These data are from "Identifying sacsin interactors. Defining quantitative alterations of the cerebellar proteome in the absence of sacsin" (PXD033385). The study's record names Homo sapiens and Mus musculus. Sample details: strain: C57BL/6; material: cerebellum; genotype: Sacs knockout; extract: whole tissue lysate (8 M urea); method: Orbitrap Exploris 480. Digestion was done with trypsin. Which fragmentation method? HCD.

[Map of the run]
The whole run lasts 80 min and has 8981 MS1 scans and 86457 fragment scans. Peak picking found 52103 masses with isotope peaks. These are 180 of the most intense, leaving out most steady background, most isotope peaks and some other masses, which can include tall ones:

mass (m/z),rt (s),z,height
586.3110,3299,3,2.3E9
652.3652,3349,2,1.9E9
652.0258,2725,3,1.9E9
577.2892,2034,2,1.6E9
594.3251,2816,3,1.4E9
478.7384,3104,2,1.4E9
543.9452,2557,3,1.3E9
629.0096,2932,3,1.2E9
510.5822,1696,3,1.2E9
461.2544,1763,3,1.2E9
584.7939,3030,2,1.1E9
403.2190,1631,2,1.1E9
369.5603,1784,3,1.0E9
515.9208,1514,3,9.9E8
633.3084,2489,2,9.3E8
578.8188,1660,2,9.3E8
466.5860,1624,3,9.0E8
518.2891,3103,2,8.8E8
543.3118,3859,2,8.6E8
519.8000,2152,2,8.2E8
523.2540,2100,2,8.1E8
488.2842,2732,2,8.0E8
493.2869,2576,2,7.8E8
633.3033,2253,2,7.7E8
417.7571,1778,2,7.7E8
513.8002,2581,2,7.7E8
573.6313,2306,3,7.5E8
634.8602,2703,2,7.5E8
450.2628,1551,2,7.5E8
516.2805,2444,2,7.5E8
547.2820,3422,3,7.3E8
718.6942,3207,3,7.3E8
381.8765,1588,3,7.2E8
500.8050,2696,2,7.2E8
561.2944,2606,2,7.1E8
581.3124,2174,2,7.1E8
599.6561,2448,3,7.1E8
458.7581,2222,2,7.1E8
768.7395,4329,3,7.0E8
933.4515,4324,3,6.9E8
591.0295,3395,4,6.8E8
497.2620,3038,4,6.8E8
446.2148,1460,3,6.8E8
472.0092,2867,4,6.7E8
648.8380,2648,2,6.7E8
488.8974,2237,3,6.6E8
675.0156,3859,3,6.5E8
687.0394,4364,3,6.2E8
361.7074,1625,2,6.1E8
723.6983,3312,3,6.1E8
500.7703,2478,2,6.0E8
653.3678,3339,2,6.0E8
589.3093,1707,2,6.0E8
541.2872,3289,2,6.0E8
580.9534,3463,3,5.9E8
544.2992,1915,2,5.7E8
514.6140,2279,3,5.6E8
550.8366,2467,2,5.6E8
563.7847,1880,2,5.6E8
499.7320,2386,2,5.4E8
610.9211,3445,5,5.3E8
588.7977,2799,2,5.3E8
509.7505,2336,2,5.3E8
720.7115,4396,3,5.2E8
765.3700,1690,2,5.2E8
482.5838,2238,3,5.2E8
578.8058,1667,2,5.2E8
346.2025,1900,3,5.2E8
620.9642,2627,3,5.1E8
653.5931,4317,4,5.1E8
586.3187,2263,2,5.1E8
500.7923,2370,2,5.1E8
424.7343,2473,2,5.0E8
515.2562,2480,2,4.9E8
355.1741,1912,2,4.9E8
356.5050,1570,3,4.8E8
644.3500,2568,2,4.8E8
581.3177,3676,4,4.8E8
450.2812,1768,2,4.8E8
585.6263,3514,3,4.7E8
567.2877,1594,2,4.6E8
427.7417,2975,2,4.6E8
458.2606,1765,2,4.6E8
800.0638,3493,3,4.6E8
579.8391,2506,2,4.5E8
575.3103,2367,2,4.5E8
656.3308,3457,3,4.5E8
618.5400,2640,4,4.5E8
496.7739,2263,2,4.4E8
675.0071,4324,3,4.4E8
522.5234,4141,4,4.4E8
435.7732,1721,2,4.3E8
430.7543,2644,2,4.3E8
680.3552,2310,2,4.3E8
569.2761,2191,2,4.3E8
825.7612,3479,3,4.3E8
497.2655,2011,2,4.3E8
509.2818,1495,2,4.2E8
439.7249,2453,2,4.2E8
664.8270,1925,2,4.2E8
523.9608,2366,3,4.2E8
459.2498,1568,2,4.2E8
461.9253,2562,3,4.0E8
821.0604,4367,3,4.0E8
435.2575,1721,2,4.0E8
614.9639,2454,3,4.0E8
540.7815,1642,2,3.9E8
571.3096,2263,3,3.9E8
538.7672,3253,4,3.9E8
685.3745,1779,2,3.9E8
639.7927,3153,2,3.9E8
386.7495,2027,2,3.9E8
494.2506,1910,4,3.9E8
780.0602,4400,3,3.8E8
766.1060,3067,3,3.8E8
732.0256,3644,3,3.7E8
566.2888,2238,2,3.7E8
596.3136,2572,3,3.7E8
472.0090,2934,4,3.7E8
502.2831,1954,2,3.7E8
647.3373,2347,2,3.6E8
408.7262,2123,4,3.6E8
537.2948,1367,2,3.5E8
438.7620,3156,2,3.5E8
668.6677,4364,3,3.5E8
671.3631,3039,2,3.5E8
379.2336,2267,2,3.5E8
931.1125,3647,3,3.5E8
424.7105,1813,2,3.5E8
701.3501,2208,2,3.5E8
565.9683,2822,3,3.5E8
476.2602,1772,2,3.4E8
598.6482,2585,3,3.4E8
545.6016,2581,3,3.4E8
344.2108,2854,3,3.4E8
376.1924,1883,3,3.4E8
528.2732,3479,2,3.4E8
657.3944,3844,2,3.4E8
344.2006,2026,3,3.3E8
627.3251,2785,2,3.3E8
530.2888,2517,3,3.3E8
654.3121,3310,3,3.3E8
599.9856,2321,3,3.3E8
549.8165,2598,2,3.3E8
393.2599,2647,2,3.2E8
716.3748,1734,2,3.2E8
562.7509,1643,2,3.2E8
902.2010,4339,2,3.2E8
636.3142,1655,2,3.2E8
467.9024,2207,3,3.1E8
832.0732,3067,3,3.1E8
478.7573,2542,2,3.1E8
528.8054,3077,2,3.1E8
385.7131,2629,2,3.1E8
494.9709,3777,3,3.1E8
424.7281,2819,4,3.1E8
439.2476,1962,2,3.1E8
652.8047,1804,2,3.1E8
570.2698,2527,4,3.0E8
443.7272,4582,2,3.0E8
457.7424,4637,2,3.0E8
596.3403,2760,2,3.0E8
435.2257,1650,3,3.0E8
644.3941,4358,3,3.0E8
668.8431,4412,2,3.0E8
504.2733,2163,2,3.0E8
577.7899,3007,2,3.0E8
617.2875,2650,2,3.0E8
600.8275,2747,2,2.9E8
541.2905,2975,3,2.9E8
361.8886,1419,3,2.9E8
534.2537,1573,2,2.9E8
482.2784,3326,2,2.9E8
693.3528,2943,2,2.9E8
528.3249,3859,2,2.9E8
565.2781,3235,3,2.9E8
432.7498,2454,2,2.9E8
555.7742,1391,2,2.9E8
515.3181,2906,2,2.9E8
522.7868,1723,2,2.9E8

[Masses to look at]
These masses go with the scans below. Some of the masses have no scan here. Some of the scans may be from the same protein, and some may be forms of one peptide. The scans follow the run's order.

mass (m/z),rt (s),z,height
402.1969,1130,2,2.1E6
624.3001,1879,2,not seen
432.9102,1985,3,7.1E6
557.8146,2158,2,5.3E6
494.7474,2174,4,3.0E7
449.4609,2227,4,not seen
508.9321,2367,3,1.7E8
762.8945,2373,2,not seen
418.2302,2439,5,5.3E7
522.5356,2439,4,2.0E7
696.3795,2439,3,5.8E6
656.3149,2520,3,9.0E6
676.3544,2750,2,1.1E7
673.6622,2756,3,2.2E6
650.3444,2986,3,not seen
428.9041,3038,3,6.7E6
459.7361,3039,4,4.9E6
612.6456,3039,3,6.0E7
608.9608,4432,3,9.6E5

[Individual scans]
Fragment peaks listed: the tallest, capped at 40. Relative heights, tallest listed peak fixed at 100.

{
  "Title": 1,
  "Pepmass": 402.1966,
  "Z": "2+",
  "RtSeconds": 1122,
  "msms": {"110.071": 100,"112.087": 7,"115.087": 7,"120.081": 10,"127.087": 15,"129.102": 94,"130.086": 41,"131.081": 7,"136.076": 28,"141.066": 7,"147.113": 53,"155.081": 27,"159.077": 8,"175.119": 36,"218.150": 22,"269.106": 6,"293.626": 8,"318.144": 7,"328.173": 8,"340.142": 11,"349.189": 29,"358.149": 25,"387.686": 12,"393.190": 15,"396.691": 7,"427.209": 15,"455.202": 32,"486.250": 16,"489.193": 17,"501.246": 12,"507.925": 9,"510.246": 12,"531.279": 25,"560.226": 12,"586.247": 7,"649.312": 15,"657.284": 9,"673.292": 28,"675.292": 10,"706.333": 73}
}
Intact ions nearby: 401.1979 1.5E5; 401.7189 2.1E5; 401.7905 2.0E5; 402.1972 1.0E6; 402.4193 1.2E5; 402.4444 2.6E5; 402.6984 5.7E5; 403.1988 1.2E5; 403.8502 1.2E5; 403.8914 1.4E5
Peak labels: 110.071 [imm(H)] | 129.102 [y1-H2O+] | 706.333 [y6+] | 147.113 [y1+] | 130.086 [y1-NH3+] | 455.202 [b4+] | 349.189 [y3+] | 136.076 [imm(Y)] | 155.081 [b2+] | 358.149 [int GYH] | 218.150 [y2+] | 489.193 [int GYHM] | 486.250 [y4+] | 649.312 [y5+] | 127.087 [a2+] | 393.190 [parent-H2O++] | 427.209 [a4+] | 340.142 [int HMA] | 657.284 [b6+] | 293.626 [b5++] | 586.247 [b5+] | 318.144 [b3+] | 269.106 [int HM]
Rank 1: PGYHMAK (firm)
Source protein: Glycogen phosphorylase, brain form (Pygb, Q8CI94) (or a close relative)

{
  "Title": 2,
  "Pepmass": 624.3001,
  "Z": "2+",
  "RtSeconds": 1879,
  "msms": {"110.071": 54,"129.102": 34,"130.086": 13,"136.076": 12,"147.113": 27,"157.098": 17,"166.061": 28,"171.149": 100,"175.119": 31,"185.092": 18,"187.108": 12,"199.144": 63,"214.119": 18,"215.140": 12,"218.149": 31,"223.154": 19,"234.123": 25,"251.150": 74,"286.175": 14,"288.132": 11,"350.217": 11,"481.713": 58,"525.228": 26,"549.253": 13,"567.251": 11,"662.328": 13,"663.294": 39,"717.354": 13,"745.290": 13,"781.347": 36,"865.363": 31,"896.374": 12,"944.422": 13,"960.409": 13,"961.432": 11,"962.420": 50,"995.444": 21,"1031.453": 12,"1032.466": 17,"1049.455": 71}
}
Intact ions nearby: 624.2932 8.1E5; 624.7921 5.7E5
Peak labels: 171.149 [a2+] | 1049.455 [y9+] | 199.144 [b2+] | 481.713 [y8++] | 962.420 [y8+] | 663.294 [y6+] | 129.102 [y1-H2O+] | 218.149 [y2+] | 865.363 [y7+] | 147.113 [y1+] | 525.228 [y9++] | 185.092 [int SP] | 157.098 [int SP-CO] | 286.175 [b3+] | 549.253 [y5+] | 130.086 [y1-NH3+] | 944.422 [y8-H2O+] | 187.108 [int VS] | 1031.453 [y9-H2O+]
Rank 1: VVSPW[Oxidation]NSEDAK (fair)
Source protein: Pyruvate dehydrogenase E1 component subunit beta, mitochondrial (Pdhb, Q9D051), if the peptide is right

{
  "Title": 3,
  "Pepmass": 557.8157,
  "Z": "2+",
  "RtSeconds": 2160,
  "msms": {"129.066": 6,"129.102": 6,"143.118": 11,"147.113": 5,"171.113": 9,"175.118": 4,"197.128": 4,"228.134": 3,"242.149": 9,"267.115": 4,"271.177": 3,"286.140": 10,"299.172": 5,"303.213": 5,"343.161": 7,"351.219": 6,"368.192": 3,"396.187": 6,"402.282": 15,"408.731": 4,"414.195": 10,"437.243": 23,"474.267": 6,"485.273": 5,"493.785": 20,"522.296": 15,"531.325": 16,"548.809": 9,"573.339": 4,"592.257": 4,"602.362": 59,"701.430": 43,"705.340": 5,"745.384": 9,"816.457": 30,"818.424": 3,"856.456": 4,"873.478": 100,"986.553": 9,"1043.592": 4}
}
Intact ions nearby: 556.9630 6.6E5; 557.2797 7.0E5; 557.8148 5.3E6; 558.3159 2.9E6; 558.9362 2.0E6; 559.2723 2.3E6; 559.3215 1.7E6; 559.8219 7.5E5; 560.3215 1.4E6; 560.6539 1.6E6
Peak labels: 873.478 [y8+] | 602.362 [y5+] | 701.430 [y6+] | 816.457 [y7+] | 437.243 [y8++] | 493.785 [y9++] | 531.325 [y4+] | 522.296 [y10++] | 402.282 [y3+] | 143.118 [int GL-CO] | 286.140 [int LGD] | 414.195 [b5+] | 242.149 [b3+] | 548.809 [parent-H2O++] | 171.113 [int GL] | 343.161 [int GLGD] | 129.102 [y1-H2O+] | 351.219 [y6++] | 396.187 [b5-H2O+] | 129.066 [b2+] | 147.113 [y1+] | 299.172 [b4+] | 303.213 [y2+] | 485.273 [y9-NH3++] | 408.731 [y7++] | 1043.592 [y10+] | 856.456 [y8-NH3+] | 271.177 [a4+] | 228.134 [int GLG]
Rank 1: AGLGDVAEVRK (firm)
Source protein: Glycogen phosphorylase, brain form (Pygb, Q8CI94)

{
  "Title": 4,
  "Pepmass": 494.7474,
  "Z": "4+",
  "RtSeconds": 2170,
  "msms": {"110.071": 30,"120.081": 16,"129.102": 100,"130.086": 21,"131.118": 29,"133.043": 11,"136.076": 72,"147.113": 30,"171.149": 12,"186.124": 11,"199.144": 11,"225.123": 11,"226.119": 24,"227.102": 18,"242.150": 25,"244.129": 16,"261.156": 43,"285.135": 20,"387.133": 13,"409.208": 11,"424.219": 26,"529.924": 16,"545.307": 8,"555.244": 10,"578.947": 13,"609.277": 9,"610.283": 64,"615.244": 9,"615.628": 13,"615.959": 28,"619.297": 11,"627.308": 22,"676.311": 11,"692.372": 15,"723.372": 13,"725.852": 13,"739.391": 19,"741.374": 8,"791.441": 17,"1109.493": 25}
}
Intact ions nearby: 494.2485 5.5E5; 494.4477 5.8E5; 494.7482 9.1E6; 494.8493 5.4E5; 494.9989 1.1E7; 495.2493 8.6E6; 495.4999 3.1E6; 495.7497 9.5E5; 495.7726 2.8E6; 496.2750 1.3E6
Peak labels: 129.102 [y1-H2O+] | 136.076 [imm(Y)] | 610.283 [y5+] | 261.156 [y2+] | 147.113 [y1+] | 110.071 [imm(H)] | 424.219 [y3+] | 242.150 [b2+] | 1109.493 [y9+] | 627.308 [b10++] | 130.086 [y1-NH3+] | 285.135 [int FH] | 739.391 [b6+] | 227.102 [int PE] | 529.924 [y13+++] | 120.081 [imm(F)] | 244.129 [y2-NH3+] | 387.133 [int PEC[Carbamidomethyl]] | 578.947 [y14+++] | 725.852 [y12++] | 723.372 [y6+] | 619.297 [y10++] | 133.043 [imm(C(cam))] | 225.123 [b2-NH3+] | 615.244 [int PEC[Carbamidomethyl]LD]
Rank 1: LQFHNVKPEC[Carbamidomethyl]LDAYNK (firm)
Source protein: Protein NipSnap homolog 2 (Nipsnap2, O55126)

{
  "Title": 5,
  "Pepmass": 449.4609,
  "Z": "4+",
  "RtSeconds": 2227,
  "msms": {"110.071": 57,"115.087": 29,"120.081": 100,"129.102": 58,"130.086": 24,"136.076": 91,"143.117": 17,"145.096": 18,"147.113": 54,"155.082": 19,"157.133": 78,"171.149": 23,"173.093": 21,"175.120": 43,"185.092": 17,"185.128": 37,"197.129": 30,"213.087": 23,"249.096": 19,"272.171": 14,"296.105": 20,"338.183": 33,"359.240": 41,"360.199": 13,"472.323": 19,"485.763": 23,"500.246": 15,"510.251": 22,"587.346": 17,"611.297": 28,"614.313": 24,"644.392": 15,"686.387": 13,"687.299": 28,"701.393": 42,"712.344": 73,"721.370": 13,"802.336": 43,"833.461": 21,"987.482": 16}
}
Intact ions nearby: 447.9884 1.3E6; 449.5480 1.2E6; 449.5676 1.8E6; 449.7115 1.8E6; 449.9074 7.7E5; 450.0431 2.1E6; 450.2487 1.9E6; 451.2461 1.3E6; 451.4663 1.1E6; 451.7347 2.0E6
Peak labels: 120.081 [imm(F)] | 129.102 [y1-H2O+] | 110.071 [imm(H)] | 147.113 [y1+] | 687.299 [y11++] | 130.086 [y1-NH3+] | 249.096 [b2-NH3+] | 500.246 [y7++] | 721.370 [y5+]
Rank 1: QHVGSSAEFMEAW[Dioxidation]RK (speculative); alternatively QHVGSSAEFM[Dioxidation]EAWRK (speculative)
Source protein: Calretinin (Calb2, Q08331), if the peptide is right

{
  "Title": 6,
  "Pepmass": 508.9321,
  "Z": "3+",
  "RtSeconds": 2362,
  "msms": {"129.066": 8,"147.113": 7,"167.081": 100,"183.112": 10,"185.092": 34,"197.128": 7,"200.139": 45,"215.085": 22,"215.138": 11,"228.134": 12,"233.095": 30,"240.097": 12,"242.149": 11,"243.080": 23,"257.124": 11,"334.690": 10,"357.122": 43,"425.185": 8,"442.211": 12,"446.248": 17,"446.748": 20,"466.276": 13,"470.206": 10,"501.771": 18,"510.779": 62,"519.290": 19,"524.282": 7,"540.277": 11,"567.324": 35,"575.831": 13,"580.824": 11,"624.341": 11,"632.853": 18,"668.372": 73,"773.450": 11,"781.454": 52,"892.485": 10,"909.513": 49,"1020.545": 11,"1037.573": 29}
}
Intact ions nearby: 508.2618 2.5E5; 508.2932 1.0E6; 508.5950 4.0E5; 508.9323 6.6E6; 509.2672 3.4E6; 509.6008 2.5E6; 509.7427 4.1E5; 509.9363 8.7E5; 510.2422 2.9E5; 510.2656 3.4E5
Peak labels: 668.372 [y5+] | 510.779 [y8-NH3++] | 781.454 [y6+] | 909.513 [y7+] | 200.139 [int NI-CO] | 357.122 [b3-H2O+] | 567.324 [y4+] | 233.095 [a2+] | 1037.573 [y8+] | 243.080 [b2-H2O+] | 446.748 [y7-NH3++] | 519.290 [y8++] | 632.853 [y10++] | 575.831 [y9++] | 466.276 [y3+] | 228.134 [int NI] | 215.138 [int LT] | 1020.545 [y8-NH3+] | 257.124 [int QQ] | 242.149 [int IQ] | 624.341 [y10-NH3++] | 470.206 [b4-H2O+] | 334.690 [y5++] | 892.485 [y7-NH3+] | 147.113 [y1+] | 197.128 [int LT-H2O]
Rank 1: EMNIQQLTTYRK (firm)
Source protein: Calretinin (Calb2, Q08331)

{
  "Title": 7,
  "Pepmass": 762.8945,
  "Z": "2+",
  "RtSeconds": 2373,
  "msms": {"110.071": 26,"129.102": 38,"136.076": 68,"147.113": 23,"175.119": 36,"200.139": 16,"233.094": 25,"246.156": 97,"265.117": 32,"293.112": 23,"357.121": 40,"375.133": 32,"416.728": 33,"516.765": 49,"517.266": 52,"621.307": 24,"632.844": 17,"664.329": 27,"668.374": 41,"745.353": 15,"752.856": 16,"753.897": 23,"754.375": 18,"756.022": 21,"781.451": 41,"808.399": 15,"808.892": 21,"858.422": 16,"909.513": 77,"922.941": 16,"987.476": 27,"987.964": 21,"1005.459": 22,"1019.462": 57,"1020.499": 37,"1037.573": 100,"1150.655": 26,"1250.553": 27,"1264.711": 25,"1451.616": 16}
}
The same neutral mass as scan 6, in a different charge state and at about the same time. Shared peaks include scan 6's y1+, y5+, y6+, y7+ and y8+.
Peak labels: 1037.573 [y8+] | 909.513 [y7+] | 136.076 [imm(Y)] | 781.451 [y6+] | 668.374 [y5+] | 357.121 [b3-H2O+] | 129.102 [y1-H2O+] | 375.133 [b3+] | 265.117 [int TY] | 1150.655 [y9+] | 1264.711 [y10+] | 233.094 [a2+] | 147.113 [y1+] | 753.897 [parent-H2O++] | 754.375 [parent-NH3++]
Rank 1: EMNIQQLTTYRK (firm)
Source protein: Calretinin (Calb2, Q08331)

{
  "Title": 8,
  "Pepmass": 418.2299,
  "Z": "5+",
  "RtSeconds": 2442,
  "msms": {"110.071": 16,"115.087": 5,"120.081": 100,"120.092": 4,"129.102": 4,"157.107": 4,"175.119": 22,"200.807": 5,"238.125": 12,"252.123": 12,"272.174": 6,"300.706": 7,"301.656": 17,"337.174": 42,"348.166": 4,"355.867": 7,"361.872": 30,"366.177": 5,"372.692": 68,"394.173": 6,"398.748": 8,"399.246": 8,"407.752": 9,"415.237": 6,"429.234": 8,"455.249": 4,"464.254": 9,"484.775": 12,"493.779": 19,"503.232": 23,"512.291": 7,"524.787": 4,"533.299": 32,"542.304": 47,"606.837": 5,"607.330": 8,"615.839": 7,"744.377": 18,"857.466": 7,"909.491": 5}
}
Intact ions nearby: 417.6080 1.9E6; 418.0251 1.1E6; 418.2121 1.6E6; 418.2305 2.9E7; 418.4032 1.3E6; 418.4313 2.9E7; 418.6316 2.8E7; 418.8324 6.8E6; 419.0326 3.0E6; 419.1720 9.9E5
Peak labels: 120.081 [imm(F)] | 372.692 [b7++] | 542.304 [y9++] | 337.174 [b6++] | 533.299 [y9-H2O++] | 361.872 [y9+++] | 503.232 [b4+] | 175.119 [y1+] | 493.779 [y8++] | 744.377 [b7+] | 301.656 [b5++] | 110.071 [imm(H)] | 252.123 [b4++] | 484.775 [y8-H2O++] | 407.752 [y6++] | 429.234 [b8++] | 398.748 [y6-H2O++] | 607.330 [y10-NH3++] | 615.839 [y10++] | 857.466 [b8+] | 300.706 [y4++] | 415.237 [int LFPG] | 272.174 [y6+++] | 606.837 [y10-H2O++] | 366.177 [b3+] | 200.807 [y4+++] | 348.166 [b3-H2O+] | 157.107 [y1-H2O+]
Rank 1: HLDHVAALFPGDVDRLRR (firm)
Source protein: Glycogen phosphorylase, brain form (Pygb, Q8CI94)

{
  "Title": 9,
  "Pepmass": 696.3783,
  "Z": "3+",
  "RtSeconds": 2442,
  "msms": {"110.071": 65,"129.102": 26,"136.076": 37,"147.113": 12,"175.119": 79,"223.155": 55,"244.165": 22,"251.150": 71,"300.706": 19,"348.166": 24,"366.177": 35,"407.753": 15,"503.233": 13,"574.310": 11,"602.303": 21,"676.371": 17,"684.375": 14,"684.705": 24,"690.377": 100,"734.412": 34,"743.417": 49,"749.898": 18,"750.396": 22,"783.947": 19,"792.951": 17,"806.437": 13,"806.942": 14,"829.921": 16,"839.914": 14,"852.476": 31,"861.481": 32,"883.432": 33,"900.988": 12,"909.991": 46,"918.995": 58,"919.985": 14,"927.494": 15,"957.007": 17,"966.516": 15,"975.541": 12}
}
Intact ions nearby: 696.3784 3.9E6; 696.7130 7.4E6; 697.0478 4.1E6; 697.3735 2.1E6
Same neutral mass as scan 8, at another charge and at about the same time. Shared peaks include scan 8's b3+, b4+, y1+, y4++ and y6++.
Peak labels: 690.377 [parent-H2O+++] | 175.119 [y1+] | 251.150 [b2+] | 110.071 [imm(H)] | 918.995 [y16++] | 223.155 [a2+] | 743.417 [y13++] | 909.991 [y16-H2O++] | 366.177 [b3+] | 734.412 [y13-H2O++] | 861.481 [y15++] | 852.476 [y15-H2O++] | 348.166 [b3-H2O+] | 602.303 [b5+] | 783.947 [y14-H2O++] | 300.706 [y4++] | 792.951 [y14++] | 957.007 [b17++] | 407.753 [y6++] | 503.233 [b4+] | 975.541 [y17++] | 574.310 [a5+]
Rank 1: HLDHVAALFPGDVDRLRR (good)
Source protein: Glycogen phosphorylase, brain form (Pygb, Q8CI94)

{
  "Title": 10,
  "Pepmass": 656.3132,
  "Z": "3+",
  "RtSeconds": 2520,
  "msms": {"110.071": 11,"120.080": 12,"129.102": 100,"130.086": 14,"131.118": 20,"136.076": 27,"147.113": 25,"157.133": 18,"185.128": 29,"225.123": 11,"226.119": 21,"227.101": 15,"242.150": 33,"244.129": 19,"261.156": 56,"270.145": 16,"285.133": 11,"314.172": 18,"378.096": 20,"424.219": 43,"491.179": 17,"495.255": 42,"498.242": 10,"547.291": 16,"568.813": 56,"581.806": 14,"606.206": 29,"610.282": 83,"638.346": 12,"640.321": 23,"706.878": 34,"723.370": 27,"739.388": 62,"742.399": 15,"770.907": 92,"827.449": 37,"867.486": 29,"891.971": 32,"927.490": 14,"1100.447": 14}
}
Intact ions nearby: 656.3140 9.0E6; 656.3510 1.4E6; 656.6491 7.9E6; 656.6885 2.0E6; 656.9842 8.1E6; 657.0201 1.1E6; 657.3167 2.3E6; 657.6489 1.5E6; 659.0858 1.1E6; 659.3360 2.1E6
Relative to scan 4, this peptide measures about 9.04 Da lighter. The peaks in common include that scan's b2+, b6+, y1+, y2+, y3+, y5+ and y6+. Shifted by that mass: that scan's y9+ to 1100.447.
Peak labels: 129.102 [y1-H2O+] | 610.282 [y5+] | 739.388 [b6+] | 261.156 [y2+] | 424.219 [y3+] | 495.255 [y4+] | 242.150 [b2+] | 606.206 [int PEC[Trioxidation]LD] | 867.486 [b7+] | 136.076 [imm(Y)] | 723.370 [y6+] | 147.113 [y1+] | 640.321 [b5+] | 378.096 [int PEC[Trioxidation]] | 244.129 [y2-NH3+] | 491.179 [int PEC[Trioxidation]L] | 547.291 [b9++] | 227.101 [int PE] | 1100.447 [y9+] | 130.086 [y1-NH3+] | 120.080 [imm(F)] | 285.133 [int FH] | 110.071 [imm(H)] | 225.123 [b2-NH3+] | 498.242 [int FHNV]
Rank 1: LQFHNVKPEC[Trioxidation]LDAYNK (good)
Source protein: Protein NipSnap homolog 2 (Nipsnap2, O55126)

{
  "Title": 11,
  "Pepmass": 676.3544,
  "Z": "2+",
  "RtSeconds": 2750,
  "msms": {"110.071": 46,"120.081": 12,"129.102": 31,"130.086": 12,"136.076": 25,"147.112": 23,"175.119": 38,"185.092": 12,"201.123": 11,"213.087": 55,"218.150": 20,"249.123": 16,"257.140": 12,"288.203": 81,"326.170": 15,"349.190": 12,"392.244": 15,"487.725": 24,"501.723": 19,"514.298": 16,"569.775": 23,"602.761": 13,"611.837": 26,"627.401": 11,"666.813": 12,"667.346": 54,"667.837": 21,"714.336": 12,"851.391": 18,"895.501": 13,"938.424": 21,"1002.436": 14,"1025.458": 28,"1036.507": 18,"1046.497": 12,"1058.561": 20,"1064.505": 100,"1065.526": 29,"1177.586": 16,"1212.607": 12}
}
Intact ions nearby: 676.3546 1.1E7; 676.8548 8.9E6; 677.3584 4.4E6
Peak labels: 1064.505 [b8+] | 288.203 [y2+] | 667.346 [parent-H2O++] | 175.119 [y1+] | 611.837 [y9++] | 136.076 [imm(Y)] | 667.837 [parent-NH3++] | 1058.561 [y8-NH3+] | 1036.507 [a8+] | 249.123 [a2+] | 514.298 [y4+] | 1177.586 [b9+] | 392.244 [y6++] | 895.501 [y7-NH3+] | 1046.497 [b8-H2O+] | 120.081 [imm(F)]
Rank 1: EFYERLPELR (firm)
Source protein: Glycogen phosphorylase, brain form (Pygb, Q8CI94)

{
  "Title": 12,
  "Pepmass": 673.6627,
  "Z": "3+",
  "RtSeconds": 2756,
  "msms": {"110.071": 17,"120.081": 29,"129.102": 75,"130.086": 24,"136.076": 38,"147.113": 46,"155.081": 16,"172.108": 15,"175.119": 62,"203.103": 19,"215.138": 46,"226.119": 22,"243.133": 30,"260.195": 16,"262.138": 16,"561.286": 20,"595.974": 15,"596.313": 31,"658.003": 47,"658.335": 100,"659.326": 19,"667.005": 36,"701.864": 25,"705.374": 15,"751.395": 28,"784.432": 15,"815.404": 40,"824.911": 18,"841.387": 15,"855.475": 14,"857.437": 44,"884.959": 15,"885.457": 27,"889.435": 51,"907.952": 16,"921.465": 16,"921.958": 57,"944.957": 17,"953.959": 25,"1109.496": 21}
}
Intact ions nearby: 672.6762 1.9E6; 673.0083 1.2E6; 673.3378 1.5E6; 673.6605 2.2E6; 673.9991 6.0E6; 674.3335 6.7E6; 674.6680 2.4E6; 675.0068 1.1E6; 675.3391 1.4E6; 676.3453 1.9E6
Peak labels: 129.102 [a1+] | 147.113 [y1+] | 136.076 [imm(Y)] | 120.081 [imm(F)] | 130.086 [y1-NH3+] | 1109.496 [y9+] | 110.071 [imm(H)]
Rank 1: [Carbamyl]-LQFHNVKPEC[Carbamidomethyl]LDAYNK (speculative)
Source protein: Protein NipSnap homolog 2 (Nipsnap2, O55126), if the peptide is right

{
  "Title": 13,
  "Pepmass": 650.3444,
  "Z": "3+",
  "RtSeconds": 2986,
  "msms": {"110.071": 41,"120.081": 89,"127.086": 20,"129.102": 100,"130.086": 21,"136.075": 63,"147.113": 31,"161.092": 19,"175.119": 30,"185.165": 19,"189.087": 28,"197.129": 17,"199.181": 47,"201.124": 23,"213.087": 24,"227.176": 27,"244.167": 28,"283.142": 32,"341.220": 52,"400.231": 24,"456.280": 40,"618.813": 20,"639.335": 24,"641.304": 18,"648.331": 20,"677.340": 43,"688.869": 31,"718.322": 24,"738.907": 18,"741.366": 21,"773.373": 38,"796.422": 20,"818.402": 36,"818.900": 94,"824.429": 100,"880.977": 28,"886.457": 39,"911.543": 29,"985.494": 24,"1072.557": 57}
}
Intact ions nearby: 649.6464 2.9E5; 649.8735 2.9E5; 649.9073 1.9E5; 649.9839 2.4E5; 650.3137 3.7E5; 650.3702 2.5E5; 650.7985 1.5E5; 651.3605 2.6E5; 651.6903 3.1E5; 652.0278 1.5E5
Peak labels: 824.429 [y15++] | 110.071 [imm(H)] | 456.280 [y8++] | 688.869 [y12++] | 175.119 [y1+] | 911.543 [y8+] | 189.087 [b2+] | 880.977 [y16++] | 639.335 [y11++] | 161.092 [a2+]
Rank 1: TSIGDVVNHDPVVGDRLR (good)
Source protein: Glycogen phosphorylase, brain form (Pygb, Q8CI94)

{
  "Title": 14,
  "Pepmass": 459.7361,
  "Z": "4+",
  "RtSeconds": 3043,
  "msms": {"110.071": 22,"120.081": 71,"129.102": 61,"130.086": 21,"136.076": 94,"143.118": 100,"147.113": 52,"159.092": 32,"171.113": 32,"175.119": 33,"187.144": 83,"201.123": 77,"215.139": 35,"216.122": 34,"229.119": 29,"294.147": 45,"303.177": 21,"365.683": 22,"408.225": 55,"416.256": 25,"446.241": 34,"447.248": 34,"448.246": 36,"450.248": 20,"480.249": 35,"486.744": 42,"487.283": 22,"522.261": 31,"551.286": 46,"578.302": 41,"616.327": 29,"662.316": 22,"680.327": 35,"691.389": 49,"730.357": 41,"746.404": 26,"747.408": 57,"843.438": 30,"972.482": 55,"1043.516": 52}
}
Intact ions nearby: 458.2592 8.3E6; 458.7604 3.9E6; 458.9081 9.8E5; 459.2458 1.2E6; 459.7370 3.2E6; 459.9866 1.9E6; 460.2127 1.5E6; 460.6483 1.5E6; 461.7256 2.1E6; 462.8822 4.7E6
Peak labels: 187.144 [a2+] | 129.102 [y1-H2O+] | 972.482 [b8+] | 147.113 [y1+] | 1043.516 [b9+] | 551.286 [y5+] | 294.147 [y2+] | 486.744 [b8++] | 730.357 [b6+] | 480.249 [y4+] | 680.327 [y6+] | 215.139 [b2+] | 522.261 [b9++] | 843.438 [b7+] | 616.327 [y6-CH4SO+] | 662.316 [y6-H2O+] | 365.683 [b6++] | 130.086 [y1-NH3+]
Rank 1: TIRPM[Oxidation]DIEAIEASVM[Oxidation]K (firm)
Source protein: Pyruvate dehydrogenase E1 component subunit beta, mitochondrial (Pdhb, Q9D051)

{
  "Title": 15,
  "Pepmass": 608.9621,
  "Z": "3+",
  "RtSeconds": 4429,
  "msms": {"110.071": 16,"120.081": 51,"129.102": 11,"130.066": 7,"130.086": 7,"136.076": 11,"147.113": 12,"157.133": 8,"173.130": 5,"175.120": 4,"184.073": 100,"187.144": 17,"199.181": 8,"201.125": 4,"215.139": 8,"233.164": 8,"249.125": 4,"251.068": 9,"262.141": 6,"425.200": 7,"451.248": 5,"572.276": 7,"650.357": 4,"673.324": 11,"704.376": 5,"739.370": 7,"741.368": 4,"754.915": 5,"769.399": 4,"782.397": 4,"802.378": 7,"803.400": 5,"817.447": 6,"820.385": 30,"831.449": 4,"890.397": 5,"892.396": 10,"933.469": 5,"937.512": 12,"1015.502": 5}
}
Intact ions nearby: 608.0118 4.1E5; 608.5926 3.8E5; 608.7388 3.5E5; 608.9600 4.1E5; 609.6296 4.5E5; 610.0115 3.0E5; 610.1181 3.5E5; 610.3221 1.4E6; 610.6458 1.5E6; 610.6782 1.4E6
Peak labels: 120.081 [imm(F)] | 820.385 [y6+] | 187.144 [a2+] | 147.113 [y1+] | 129.102 [y1-H2O+] | 136.076 [imm(Y)] | 673.324 [y5+] | 892.396 [b8+] | 215.139 [b2+] | 425.200 [y3+] | 572.276 [y4+] | 802.378 [y6-H2O+] | 130.086 [y1-NH3+] | 262.141 [y2+] | 933.469 [y7+] | 249.125 [int FT]
Rank 1: LTSEEFNAIFTFYDK (firm)
Source protein: Calretinin (Calb2, Q08331)

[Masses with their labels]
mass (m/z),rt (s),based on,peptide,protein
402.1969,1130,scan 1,PGYHMAK,Pygb (or a close relative)
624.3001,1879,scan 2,VVSPW[Oxidation]NSEDAK (uncertain),"Pdhb, if the peptide is right"
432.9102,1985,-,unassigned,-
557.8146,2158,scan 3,AGLGDVAEVRK,Pygb
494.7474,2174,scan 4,LQFHNVKPEC[Carbamidomethyl]LDAYNK,Nipsnap2
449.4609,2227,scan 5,QHVGSSAEFMEAW[Dioxidation]RK (only a guess),"Calb2, if the peptide is right"
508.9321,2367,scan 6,EMNIQQLTTYRK,Calb2
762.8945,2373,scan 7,EMNIQQLTTYRK,Calb2
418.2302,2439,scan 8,HLDHVAALFPGDVDRLRR,Pygb
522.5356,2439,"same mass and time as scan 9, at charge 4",HLDHVAALFPGDVDRLRR,Pygb
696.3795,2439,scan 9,HLDHVAALFPGDVDRLRR,Pygb
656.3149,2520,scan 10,LQFHNVKPEC[Trioxidation]LDAYNK,Nipsnap2
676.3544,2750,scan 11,EFYERLPELR,Pygb
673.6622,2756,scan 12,[Carbamyl]-LQFHNVKPEC[Carbamidomethyl]LDAYNK (only a guess),"Nipsnap2, if the peptide is right"
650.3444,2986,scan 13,TSIGDVVNHDPVVGDRLR,Pygb
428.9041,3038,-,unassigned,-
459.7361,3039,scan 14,TIRPM[Oxidation]DIEAIEASVM[Oxidation]K,Pdhb
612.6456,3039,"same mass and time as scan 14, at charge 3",TIRPM[Oxidation]DIEAIEASVM[Oxidation]K,Pdhb
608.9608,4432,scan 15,LTSEEFNAIFTFYDK,Calb2

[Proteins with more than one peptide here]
- Scans 1, 3, 8, 9, 11 and 13: 5 peptides of Glycogen phosphorylase, brain form (Pygb, Q8CI94). These scans cover residues 20-30, 411-428, 612-618, 625-642 and 731-740 of its 843 residues. 1 of the peptides could also come from a close relative.
- Scans 6, 7 and 15: 2 peptides of Calretinin (Calb2, Q08331). These scans cover residues 195-209 and 234-245 of its 271 residues. Scan 5 may belong here too.